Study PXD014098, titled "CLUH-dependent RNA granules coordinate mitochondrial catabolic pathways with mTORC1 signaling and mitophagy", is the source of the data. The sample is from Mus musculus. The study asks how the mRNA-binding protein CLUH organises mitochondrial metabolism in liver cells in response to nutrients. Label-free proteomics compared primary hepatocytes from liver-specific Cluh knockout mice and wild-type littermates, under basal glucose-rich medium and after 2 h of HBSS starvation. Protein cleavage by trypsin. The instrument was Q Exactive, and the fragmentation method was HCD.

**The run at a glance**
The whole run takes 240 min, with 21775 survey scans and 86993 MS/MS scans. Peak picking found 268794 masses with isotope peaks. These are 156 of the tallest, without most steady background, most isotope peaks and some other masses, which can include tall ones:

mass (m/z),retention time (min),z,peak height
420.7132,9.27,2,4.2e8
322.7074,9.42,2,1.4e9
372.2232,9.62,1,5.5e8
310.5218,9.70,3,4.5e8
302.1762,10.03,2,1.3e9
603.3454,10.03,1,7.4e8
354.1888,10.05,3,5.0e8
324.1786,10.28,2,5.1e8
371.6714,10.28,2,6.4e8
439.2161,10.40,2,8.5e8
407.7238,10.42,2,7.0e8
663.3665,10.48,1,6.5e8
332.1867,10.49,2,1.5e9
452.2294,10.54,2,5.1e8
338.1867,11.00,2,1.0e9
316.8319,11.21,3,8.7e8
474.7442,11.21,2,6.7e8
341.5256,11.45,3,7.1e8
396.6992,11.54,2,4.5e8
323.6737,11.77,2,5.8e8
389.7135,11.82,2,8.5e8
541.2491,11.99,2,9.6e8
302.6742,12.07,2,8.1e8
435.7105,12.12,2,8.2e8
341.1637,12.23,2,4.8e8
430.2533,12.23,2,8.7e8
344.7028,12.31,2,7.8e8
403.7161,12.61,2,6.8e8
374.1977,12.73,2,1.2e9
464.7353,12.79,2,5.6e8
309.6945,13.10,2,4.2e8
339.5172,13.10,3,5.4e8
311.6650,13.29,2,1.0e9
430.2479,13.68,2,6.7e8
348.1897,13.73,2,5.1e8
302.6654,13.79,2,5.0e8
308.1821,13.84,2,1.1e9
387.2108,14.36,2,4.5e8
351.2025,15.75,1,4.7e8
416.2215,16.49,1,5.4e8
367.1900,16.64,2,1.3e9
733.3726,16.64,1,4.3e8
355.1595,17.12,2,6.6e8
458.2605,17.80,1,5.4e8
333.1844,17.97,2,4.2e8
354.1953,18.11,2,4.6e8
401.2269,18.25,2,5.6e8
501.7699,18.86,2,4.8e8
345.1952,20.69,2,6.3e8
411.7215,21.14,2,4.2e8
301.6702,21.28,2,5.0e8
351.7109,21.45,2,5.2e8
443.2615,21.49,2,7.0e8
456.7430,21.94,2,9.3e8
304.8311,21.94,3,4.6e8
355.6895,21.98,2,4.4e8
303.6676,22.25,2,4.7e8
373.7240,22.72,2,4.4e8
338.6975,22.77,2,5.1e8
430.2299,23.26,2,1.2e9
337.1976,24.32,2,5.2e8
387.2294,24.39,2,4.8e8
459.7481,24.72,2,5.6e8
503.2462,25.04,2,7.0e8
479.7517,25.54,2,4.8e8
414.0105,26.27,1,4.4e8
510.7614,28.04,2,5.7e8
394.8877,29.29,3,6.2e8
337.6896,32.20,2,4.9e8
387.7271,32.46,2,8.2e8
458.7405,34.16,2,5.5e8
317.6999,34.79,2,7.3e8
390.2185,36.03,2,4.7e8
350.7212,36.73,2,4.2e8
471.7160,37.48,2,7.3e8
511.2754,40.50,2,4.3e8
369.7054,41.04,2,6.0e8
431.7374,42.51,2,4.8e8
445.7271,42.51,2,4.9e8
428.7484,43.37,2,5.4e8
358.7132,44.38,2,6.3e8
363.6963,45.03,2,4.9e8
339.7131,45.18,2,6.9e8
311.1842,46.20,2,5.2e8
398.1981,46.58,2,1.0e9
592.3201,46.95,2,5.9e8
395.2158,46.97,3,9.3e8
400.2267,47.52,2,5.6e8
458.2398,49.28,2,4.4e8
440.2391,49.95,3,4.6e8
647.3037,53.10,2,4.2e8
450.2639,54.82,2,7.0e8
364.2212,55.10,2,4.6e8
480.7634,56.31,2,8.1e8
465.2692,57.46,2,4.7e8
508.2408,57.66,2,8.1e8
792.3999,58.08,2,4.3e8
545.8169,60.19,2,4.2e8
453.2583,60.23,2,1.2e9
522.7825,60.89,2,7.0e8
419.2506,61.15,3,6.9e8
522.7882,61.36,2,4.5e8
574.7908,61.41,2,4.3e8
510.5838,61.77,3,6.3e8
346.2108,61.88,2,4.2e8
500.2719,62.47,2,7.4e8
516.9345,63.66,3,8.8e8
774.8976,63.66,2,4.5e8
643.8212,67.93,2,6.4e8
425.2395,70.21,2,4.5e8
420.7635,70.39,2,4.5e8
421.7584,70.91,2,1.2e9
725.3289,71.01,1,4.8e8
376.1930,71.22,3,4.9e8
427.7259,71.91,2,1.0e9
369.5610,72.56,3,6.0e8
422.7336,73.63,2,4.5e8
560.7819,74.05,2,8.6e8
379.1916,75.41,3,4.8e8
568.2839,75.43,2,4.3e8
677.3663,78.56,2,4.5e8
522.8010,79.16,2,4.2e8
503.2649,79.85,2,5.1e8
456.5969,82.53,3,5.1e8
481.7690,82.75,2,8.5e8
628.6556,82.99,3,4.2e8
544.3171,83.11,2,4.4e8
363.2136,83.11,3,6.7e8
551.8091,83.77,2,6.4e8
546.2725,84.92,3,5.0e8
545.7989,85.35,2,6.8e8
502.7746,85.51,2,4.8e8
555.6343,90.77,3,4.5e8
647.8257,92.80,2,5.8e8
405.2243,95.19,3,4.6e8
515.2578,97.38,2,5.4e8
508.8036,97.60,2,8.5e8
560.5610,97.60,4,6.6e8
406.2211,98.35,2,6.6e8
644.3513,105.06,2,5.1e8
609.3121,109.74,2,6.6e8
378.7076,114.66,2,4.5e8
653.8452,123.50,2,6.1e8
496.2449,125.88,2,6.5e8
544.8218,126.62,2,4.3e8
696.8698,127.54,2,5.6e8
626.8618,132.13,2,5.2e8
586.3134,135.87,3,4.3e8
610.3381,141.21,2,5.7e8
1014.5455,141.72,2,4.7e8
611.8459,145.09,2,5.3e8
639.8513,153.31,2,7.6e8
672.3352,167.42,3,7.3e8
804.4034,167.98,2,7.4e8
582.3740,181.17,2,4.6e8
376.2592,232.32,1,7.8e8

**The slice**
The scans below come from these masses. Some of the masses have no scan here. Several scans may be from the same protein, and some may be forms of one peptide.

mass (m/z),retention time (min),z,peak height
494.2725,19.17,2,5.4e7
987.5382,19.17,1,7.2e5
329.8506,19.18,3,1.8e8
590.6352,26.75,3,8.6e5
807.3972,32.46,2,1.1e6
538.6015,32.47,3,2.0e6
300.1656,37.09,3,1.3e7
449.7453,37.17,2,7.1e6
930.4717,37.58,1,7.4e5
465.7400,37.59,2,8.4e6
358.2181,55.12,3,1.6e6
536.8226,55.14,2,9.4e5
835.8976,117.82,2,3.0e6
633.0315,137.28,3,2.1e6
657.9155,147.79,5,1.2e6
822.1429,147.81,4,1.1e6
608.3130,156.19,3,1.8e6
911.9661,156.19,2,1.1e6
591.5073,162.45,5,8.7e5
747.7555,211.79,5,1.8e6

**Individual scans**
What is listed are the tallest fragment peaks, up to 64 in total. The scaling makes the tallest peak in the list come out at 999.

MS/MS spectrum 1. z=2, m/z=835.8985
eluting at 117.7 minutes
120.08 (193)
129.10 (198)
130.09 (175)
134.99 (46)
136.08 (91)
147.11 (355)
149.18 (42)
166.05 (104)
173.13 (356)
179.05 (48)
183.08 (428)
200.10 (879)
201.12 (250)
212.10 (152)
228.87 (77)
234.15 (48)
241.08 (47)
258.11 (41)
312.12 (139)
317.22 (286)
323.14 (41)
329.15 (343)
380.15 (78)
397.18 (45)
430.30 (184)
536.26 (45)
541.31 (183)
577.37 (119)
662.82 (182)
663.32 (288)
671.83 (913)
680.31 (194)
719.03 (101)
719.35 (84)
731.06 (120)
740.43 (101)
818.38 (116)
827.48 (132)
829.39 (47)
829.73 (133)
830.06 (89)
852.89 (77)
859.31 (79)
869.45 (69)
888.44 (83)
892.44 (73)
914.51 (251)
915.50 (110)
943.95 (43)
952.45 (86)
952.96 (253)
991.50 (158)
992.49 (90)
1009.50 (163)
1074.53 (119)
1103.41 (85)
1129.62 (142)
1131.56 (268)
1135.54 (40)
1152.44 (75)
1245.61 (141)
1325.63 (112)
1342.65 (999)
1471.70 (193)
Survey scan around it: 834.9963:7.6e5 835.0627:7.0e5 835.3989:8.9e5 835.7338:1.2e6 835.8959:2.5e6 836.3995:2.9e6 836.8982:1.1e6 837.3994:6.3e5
Matched peaks:
immonium F	120.08
y1-H2O+	129.10
y1-NH3+	130.09
immonium Y	136.08
y1+	147.11
b2-NH3+	183.08
b2+	200.10
internal PN	212.10
internal QE	258.11
b3-NH3+	312.12
y3+	317.22
b3+	329.15
y4+	430.30
y5+	577.37
y12-H2O++	662.82
y12-NH3++	663.32
y12++	671.83
y6+	740.43
y7+	827.48
y8+	914.51
y9+	1074.53
y10+	1131.56
y11+	1245.61
y12-NH3+	1325.63
y12+	1342.65
y13+	1471.70
What it could be:
1. AQEPNGC[Carbamidomethyl]SSYFLGIK: very strong

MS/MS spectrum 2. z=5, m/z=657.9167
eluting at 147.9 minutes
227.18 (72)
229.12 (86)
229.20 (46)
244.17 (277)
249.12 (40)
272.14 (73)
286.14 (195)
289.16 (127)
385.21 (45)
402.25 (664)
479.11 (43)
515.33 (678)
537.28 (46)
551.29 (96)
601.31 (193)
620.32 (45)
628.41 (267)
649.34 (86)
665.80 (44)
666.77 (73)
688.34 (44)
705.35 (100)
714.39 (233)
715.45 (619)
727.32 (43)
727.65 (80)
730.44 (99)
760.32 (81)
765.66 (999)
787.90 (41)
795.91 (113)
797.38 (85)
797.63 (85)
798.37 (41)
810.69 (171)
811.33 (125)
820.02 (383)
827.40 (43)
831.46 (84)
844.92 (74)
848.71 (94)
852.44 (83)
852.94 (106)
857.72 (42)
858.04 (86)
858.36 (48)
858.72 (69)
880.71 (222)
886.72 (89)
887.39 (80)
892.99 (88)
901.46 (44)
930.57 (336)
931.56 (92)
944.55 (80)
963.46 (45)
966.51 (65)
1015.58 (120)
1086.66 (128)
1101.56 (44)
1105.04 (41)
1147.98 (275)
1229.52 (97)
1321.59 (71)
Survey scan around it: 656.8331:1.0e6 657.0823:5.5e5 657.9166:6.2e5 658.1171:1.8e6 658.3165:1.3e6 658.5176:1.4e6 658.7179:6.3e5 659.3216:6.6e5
Matched peaks:
internal LI	227.18
y2-NH3+	272.14
y2+	289.16
y3-NH3+	385.21
y3+	402.25
y4+	515.33
y5+	628.41
y6+	715.45
b18+++	727.32
b18+++ isotope	727.65
b19+++	765.66
b20+++	820.02
b21+++	857.72
b21+++ isotope	858.04
b22+++	886.72
b8+	963.46
b19++	1147.98
b20++	1229.52
What it could be:
1. VGTRC[Carbamidomethyl]C[Carbamidomethyl]TKPESERMPC[Carbamidomethyl]TEDYLSLILNR: strong

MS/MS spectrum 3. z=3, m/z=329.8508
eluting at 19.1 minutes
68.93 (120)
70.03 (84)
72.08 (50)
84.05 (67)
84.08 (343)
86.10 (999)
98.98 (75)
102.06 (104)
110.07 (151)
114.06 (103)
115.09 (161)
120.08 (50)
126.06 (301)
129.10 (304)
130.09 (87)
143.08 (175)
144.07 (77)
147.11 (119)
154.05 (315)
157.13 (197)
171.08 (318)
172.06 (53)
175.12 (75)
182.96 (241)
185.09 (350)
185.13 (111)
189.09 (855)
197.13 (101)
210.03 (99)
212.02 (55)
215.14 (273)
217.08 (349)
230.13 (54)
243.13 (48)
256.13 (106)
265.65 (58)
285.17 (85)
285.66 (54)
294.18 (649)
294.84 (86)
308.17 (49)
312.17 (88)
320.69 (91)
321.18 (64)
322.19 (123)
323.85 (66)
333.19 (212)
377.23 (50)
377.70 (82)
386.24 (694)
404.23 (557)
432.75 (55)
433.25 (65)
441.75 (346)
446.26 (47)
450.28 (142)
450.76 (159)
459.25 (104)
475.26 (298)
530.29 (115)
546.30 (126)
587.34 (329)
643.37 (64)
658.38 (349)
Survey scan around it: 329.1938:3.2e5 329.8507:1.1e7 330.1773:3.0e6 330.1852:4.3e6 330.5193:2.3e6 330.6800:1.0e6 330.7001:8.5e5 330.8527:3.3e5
Matched peaks:
immonium E-H2O	84.05
immonium K-NH3	84.08
immonium L/I	86.10
immonium E	102.06
immonium H	110.07
immonium F	120.08
y1-H2O+	129.10
y1-NH3+	130.09
y1+	147.11
internal IA-CO	157.13
internal IA	185.13
a2+	189.09
internal EI-CO	215.14
b2+	217.08
internal EI	243.13
y4-NH3++	285.66
y4++	294.18
y5-NH3++	321.18
internal IAH	322.19
p-H2O+++	323.85
y6++	386.24
y7-H2O++	441.75
y3+	450.28
y7++	450.76
y4+	587.34
y5+	658.38
What it could be:
1. SEIAHRFK: very strong

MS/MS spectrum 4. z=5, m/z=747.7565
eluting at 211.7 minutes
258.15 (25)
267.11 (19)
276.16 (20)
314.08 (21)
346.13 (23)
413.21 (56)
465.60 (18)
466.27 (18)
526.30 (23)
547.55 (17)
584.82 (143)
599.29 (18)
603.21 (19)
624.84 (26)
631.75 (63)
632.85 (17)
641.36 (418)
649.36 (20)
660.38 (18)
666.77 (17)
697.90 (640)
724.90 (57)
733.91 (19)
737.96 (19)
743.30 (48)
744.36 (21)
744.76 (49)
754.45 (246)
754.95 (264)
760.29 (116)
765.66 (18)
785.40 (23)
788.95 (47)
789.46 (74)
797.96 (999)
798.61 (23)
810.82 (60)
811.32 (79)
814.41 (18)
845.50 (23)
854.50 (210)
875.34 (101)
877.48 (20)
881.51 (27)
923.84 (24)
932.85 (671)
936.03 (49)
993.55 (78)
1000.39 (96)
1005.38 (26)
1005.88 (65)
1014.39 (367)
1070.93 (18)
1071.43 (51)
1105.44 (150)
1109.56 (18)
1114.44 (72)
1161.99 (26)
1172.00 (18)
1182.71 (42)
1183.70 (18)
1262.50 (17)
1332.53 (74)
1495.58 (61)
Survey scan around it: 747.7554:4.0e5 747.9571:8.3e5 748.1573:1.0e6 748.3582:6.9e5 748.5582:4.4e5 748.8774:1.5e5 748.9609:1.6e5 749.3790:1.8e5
Matched peaks:
y2-H2O+	258.15
internal HE	267.11
y2+	276.16
internal ESE	346.13
y3+	413.21
y11+++	465.60
y4+	526.30
y9++	584.82
b10++	631.75
y10-NH3++	632.85
y10++	641.36
y11++	697.90
b18+++	743.30
y12++	754.45
y12++ isotope	754.95
b12++	760.29
y6+	785.40
y13-H2O++	788.95
y13-H2O++ isotope	789.46
y13++	797.96
b13++	810.82
b13++ isotope	811.32
y14-H2O++	845.50
y14++	854.50
b14++	875.34
b15++	932.85
y15++	936.03
y16++	993.55
b16-H2O++	1005.38
b16-NH3++	1005.88
b16++	1014.39
b17++	1070.93
b18-H2O++	1105.44
b18++	1114.44
b19-H2O++	1161.99
b10+	1262.50
What it could be:
1. C[Pyro-carbamidomethyl]C[Carbamidomethyl]TKPESERMPC[Carbamidomethyl]TEDYLSLILNRLC[Carbamidomethyl]VLHEK: moderate

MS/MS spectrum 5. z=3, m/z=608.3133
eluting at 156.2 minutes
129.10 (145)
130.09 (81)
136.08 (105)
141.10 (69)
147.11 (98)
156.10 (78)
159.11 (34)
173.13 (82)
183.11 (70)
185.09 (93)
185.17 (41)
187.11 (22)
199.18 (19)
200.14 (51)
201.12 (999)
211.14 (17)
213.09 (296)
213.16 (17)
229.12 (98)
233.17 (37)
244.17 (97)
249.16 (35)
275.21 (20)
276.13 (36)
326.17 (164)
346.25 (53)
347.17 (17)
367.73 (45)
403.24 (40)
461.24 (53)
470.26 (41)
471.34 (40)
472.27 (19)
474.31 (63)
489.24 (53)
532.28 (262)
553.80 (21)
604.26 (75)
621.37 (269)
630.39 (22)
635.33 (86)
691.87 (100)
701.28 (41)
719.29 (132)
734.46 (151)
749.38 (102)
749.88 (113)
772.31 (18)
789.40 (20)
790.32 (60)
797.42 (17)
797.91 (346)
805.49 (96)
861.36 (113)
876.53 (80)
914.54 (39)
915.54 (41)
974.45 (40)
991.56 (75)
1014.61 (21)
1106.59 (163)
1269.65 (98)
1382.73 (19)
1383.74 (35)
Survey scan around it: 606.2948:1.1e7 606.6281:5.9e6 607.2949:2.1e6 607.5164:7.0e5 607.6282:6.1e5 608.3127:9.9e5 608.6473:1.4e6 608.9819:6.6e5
Matched peaks:
y1-H2O+	129.10
y1-NH3+	130.09
immonium Y	136.08
y1+	147.11
internal PD-CO	185.09
internal AK	200.14
a2+	201.12
internal IP	211.14
internal PD	213.09
b2+	229.12
y2+	275.21
internal FQ	276.13
b3+	326.17
y3+	346.25
internal FQA	347.17
y6++	367.73
y4+	474.31
internal PDLY	489.24
y14+++	532.28
y10++	553.80
internal PDLYD	604.26
y5+	621.37
y11++	635.33
y12++	691.87
internal PDLYDD	719.29
y6+	734.46
y13++	749.38
y13++ isotope	749.88
y14-NH3++	789.40
y14++	797.91
y7+	805.49
y8+	876.53
y9+	991.56
y10+	1106.59
y11+	1269.65
y12+	1382.73
What it could be:
1. DIPDLYDDAAIFQAKK: very strong

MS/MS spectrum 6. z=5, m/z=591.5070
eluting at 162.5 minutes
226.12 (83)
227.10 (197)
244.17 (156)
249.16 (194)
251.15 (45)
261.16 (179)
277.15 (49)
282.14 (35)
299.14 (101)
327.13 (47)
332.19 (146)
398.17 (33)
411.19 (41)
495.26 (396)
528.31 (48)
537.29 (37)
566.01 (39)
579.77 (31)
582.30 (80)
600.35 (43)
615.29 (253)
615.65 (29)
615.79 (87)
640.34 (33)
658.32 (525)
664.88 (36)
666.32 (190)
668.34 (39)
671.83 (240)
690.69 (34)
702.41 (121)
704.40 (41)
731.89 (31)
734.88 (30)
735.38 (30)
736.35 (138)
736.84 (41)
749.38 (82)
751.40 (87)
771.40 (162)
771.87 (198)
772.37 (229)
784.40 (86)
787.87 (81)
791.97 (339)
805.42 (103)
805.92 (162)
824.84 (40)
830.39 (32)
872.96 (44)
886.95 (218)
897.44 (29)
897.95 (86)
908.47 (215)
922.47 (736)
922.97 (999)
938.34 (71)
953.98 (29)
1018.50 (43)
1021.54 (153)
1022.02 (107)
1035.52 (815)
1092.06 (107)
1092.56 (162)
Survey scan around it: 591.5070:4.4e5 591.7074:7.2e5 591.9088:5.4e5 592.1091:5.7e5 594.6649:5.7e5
Matched peaks:
internal PE	227.10
a2+	249.16
y2+	261.16
b2+	277.15
internal YY-CO	299.14
internal YY	327.13
y3+	332.19
internal YYA	398.17
y4+	495.26
y5+	658.32
b11++	731.89
b6-H2O+	735.38
y6+	771.40
b12++	805.42
b12++ isotope	805.92
b13++	886.95
b14++	922.47
b14++ isotope	922.97
b16++	1035.52
b17++	1092.06
b17++ isotope	1092.56
What it could be:
1. YLYEIARRHPYFYAPELLYYANK: very strong

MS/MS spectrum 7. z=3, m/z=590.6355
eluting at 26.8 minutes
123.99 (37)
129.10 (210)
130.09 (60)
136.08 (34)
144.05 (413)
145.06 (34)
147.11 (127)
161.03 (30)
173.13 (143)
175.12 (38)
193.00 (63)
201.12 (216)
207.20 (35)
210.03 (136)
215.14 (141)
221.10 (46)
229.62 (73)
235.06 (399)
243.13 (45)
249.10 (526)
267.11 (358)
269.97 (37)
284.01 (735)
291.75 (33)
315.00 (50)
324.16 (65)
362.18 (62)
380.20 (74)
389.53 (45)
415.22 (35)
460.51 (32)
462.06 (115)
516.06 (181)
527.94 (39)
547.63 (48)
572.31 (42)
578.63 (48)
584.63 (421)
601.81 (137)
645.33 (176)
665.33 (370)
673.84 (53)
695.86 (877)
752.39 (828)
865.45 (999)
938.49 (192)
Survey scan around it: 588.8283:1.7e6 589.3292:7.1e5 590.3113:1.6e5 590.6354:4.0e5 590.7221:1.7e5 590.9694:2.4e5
Matched peaks:
y1+	175.12
b2-H2O+	249.10
b2+	267.11
b3-H2O+	362.18
b3+	380.20
p-H2O+++	584.63
y11++	601.81
y12++	645.33
y13++	695.86
y14++	752.39
What it could be:
1. EHITSSVAQQSSSPRR: strong

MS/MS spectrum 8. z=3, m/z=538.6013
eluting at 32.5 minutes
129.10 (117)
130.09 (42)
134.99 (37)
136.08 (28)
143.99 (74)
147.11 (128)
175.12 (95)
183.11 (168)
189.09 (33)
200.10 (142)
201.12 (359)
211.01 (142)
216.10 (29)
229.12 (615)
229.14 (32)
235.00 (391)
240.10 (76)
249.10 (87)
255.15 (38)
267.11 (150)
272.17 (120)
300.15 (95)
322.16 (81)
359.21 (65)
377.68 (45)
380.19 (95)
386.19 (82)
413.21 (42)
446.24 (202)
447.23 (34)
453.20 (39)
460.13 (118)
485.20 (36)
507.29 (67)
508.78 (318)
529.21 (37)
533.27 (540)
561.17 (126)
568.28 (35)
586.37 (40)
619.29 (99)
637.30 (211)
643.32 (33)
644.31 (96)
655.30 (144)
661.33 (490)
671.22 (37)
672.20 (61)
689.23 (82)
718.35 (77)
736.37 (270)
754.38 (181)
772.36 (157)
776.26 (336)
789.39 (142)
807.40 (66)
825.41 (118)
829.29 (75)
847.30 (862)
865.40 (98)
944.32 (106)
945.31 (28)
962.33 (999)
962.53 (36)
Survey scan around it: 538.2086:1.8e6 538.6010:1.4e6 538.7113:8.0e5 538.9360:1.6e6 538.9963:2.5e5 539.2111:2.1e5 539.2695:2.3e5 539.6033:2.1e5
Against scan 7, the neutral mass is about 156.10 Da lighter. The peaks in common include scan 7's b2+, b3+ and y1+.
Matched peaks:
y1+	175.12
b2-H2O+	249.10
y2-NH3+	255.15
b2+	267.11
y2+	272.17
y6-H2O++	322.16
y3+	359.21
b3+	380.19
y7-H2O++	386.19
b8++	413.21
y4+	446.24
y5+	533.27
b5+	568.28
b6-H2O+	637.30
y6-H2O+	643.32
b6+	655.30
y6+	661.33
b7-H2O+	736.37
b7+	754.38
y7-NH3+	772.36
y7+	789.39
b8-H2O+	807.40
b8+	825.41
What it could be:
1. EHITSSVAQQSSSPR: very strong

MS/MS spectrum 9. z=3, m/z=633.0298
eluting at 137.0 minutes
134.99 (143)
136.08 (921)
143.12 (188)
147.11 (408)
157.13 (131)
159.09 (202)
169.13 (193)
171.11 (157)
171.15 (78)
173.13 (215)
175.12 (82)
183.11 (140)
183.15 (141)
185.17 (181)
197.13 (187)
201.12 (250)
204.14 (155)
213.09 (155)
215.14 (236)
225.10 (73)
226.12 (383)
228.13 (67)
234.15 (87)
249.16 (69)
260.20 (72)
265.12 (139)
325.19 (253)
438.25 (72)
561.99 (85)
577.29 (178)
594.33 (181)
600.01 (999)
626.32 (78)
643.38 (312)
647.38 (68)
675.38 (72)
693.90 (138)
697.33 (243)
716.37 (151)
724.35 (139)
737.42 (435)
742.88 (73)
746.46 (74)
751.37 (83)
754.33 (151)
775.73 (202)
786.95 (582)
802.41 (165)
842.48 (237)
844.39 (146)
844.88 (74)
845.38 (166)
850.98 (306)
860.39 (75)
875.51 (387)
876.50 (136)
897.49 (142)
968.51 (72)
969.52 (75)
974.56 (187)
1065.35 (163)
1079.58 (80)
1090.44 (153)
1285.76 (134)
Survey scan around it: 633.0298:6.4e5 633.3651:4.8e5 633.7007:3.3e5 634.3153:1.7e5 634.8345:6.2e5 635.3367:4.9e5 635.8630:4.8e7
Matched peaks:
y1+	147.11
a2+	169.13
b2+	197.13
y2+	204.14
b3+	325.19
y8++	438.25
b6-H2O+	594.33
y17+++	600.01
y12++	643.38
y6+	647.38
y13++	693.90
y14++	737.42
y7+	746.46
y15++	786.95
y16-NH3++	842.48
y16++	850.98
y8+	875.51
y9+	974.56
y12+	1285.76
What it could be:
1. VPQVSTPTLVEVSRSLGK: very strong

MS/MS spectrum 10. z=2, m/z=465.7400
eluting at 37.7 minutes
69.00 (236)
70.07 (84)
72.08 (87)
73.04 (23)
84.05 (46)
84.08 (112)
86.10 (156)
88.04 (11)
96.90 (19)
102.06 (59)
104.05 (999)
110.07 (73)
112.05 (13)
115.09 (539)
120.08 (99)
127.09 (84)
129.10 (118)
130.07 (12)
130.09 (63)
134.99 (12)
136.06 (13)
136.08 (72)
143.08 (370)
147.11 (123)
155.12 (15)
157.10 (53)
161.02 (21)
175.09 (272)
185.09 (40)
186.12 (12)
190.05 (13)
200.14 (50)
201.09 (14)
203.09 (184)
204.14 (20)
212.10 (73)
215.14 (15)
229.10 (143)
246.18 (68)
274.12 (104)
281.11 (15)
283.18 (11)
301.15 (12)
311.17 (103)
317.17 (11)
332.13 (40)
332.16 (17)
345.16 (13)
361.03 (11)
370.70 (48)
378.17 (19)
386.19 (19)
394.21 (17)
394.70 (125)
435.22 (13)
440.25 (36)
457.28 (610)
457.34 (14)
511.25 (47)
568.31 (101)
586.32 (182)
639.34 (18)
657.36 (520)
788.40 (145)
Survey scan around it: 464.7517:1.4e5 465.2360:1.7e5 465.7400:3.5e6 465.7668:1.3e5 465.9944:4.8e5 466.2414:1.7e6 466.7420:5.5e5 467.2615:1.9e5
Matched peaks:
immonium P	70.07
immonium V	72.08
immonium E-H2O	84.05
immonium K-NH3	84.08
immonium E	102.06
immonium M	104.05
a2+	115.09
y1-H2O+	129.10
y1-NH3+	130.09
b2+	143.08
y1+	147.11
internal AM-CO	175.09
internal AE	201.09
internal AM	203.09
internal PN	212.10
y2+	246.18
b3+	274.12
internal PNV	311.17
a4+	317.17
internal MAE	332.13
b4+	345.16
y7-NH3++	386.19
y7++	394.70
y4-NH3+	440.25
y4+	457.28
y5-H2O+	568.31
y5+	586.32
y6-H2O+	639.34
y6+	657.36
y7+	788.40
What it could be:
1. AAMAEPNVK: very strong

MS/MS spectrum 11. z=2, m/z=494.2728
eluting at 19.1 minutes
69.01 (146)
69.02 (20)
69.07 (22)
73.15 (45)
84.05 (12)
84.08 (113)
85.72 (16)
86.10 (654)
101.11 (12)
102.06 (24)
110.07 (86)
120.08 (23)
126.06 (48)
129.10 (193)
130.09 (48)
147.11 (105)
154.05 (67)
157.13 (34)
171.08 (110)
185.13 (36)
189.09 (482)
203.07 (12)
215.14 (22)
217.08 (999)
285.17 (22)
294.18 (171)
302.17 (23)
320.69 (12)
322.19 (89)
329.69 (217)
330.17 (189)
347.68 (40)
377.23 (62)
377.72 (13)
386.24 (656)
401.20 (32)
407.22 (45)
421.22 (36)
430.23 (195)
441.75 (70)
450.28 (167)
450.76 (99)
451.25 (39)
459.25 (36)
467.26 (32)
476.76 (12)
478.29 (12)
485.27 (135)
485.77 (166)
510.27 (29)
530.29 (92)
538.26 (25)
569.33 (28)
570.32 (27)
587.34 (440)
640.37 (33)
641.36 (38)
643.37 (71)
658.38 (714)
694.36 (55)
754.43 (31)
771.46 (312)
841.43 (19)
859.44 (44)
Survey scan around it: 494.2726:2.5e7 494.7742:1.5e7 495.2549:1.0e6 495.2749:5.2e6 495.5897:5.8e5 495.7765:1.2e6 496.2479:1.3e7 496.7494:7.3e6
The same neutral mass as scan 3, at another charge and at about the same time. Shared peaks include scan 3's b2+, y1+, y3+, y4+, y5+, y6++ and y7++.
Matched peaks:
immonium E-H2O	84.05
immonium K-NH3	84.08
immonium L/I	86.10
immonium K	101.11
immonium E	102.06
immonium H	110.07
immonium F	120.08
y1-H2O+	129.10
y1-NH3+	130.09
y1+	147.11
internal IA-CO	157.13
internal IA	185.13
a2+	189.09
b2+	217.08
a3+	302.17
internal IAH	322.19
y5++	329.69
b3+	330.17
b6++	347.68
y6-NH3++	377.72
y6++	386.24
b4+	401.20
b7++	421.22
y7-H2O++	441.75
y3+	450.28
y7++	450.76
internal IAHR	478.29
p-H2O++	485.27
a5+	510.27
b5+	538.26
y4-H2O+	569.33
y4-NH3+	570.32
y4+	587.34
y5-NH3+	641.36
y5+	658.38
b6+	694.36
y6-NH3+	754.43
y6+	771.46
b7+	841.43
What it could be:
1. SEIAHRFK: very strong

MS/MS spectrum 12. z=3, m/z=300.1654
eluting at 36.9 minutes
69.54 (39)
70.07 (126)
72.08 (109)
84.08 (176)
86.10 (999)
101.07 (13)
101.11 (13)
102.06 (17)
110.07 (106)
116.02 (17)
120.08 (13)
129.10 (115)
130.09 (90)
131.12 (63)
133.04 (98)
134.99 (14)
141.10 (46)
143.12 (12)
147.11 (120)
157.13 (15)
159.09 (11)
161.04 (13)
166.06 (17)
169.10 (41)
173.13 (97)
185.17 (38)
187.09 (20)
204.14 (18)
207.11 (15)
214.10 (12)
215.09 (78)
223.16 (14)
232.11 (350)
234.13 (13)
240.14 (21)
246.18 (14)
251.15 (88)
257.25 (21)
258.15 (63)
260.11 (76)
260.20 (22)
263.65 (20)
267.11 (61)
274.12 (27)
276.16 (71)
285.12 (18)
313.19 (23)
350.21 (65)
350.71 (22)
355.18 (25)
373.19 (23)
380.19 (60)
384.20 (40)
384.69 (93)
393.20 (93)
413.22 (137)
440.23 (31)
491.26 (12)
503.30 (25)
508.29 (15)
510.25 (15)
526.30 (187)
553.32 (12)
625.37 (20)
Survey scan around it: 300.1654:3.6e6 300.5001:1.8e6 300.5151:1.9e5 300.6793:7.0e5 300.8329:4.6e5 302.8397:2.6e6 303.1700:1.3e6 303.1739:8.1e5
Matched peaks:
immonium V	72.08
immonium K-NH3	84.08
immonium L/I	86.10
immonium K	101.11
immonium E	102.06
immonium H	110.07
y1-H2O+	129.10
y1-NH3+	130.09
immonium C(cam)	133.04
y1+	147.11
y3++	207.11
internal LH-CO	223.16
internal C[Carbamidomethyl]V-CO	232.11
internal LH	251.15
y2-H2O+	258.15
internal C[Carbamidomethyl]V	260.11
y4++	263.65
internal HE	267.11
b2+	274.12
y2+	276.16
y5++	313.19
b3-H2O+	355.18
b3+	373.19
internal LHE	380.19
y6-H2O++	384.20
y6-NH3++	384.69
y6++	393.20
y3+	413.22
y4-H2O+	508.29
internal C[Carbamidomethyl]VLH	510.25
y4+	526.30
y5+	625.37
What it could be:
1. LC[Carbamidomethyl]VLHEK: very strong

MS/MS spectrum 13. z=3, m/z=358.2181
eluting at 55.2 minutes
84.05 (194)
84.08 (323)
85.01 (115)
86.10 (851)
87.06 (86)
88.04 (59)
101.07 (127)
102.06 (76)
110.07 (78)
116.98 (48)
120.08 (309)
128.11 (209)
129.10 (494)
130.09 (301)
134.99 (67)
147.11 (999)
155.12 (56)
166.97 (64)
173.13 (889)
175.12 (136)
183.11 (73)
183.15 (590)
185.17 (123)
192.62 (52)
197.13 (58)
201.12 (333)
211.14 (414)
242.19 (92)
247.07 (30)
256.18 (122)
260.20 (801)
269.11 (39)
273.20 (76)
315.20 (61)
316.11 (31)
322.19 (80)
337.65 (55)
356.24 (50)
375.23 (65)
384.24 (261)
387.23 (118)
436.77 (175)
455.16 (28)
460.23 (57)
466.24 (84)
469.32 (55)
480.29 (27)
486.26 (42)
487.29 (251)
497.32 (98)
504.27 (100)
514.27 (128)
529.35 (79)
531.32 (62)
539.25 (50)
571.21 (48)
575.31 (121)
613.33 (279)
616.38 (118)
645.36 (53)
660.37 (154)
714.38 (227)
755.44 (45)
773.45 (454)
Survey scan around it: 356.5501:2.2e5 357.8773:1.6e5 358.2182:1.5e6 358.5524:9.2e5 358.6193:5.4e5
Matched peaks:
immonium E-H2O	84.05
immonium K-NH3	84.08
immonium L/I	86.10
immonium D	88.04
immonium E	102.06
y1-H2O+	129.10
y1-NH3+	130.09
y1+	147.11
a2+	173.13
b2-H2O+	183.11
b2+	201.12
y2-H2O+	242.19
y2+	260.20
y3+	375.23
y6++	387.23
y7++	436.77
y8++	487.29
internal IERD	514.27
y4+	531.32
y5+	660.37
y6-H2O+	755.44
y6+	773.45
What it could be:
1. VTVIERDLK: very strong

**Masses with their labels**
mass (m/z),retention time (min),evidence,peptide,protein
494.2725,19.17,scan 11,SEIAHRFK,"ALB of Bos taurus, a contaminant"
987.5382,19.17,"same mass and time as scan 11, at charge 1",SEIAHRFK,"ALB of Bos taurus, a contaminant"
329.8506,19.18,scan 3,SEIAHRFK,"ALB of Bos taurus, a contaminant"
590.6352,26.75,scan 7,EHITSSVAQQSSSPRR,Slc17a2
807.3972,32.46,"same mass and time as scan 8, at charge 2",EHITSSVAQQSSSPR,Slc17a2
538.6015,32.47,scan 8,EHITSSVAQQSSSPR,Slc17a2
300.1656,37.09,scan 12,LC[Carbamidomethyl]VLHEK,"ALB of Bos taurus, a contaminant"
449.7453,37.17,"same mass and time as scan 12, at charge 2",LC[Carbamidomethyl]VLHEK,"ALB of Bos taurus, a contaminant"
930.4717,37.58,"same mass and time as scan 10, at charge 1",AAMAEPNVK,Sqle
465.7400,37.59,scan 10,AAMAEPNVK,Sqle
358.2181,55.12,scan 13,VTVIERDLK,Sqle
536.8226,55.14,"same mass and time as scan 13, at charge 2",VTVIERDLK,Sqle
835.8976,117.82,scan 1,AQEPNGC[Carbamidomethyl]SSYFLGIK,Pla2g12b
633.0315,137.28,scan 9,VPQVSTPTLVEVSRSLGK,"ALB of Bos taurus, a contaminant"
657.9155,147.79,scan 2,VGTRC[Carbamidomethyl]C[Carbamidomethyl]TKPESERMPC[Carbamidomethyl]TEDYLSLILNR,"ALB of Bos taurus, a contaminant"
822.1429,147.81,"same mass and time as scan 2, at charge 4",VGTRC[Carbamidomethyl]C[Carbamidomethyl]TKPESERMPC[Carbamidomethyl]TEDYLSLILNR,"ALB of Bos taurus, a contaminant"
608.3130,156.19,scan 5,DIPDLYDDAAIFQAKK,Sqle
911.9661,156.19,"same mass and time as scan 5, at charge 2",DIPDLYDDAAIFQAKK,Sqle
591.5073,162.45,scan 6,YLYEIARRHPYFYAPELLYYANK,"ALB of Bos taurus, a contaminant"
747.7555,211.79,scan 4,C[Pyro-carbamidomethyl]C[Carbamidomethyl]TKPESERMPC[Carbamidomethyl]TEDYLSLILNRLC[Carbamidomethyl]VLHEK (uncertain),"ALB of Bos taurus, a contaminant, if the peptide is right"

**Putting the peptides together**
- Scans 2, 3, 6, 9, 11 and 12: 5 peptides of Albumin (ALB, P02769, Bos taurus), a common contaminant. These scans cover residues 29-36, 161-183 and 438-489 of its 607 residues. Scan 4 may belong here too.
- Scans 5, 10 and 13: 3 peptides of Squalene monooxygenase (Sqle, P52019). These scans cover residues 147-155, 234-242 and 435-450 of its 572 residues.
- Scans 7 and 8: 2 peptides of Sodium-dependent phosphate transport protein 3 (Slc17a2, Q5SZA1). These scans cover residues 247-262 of its 478 residues.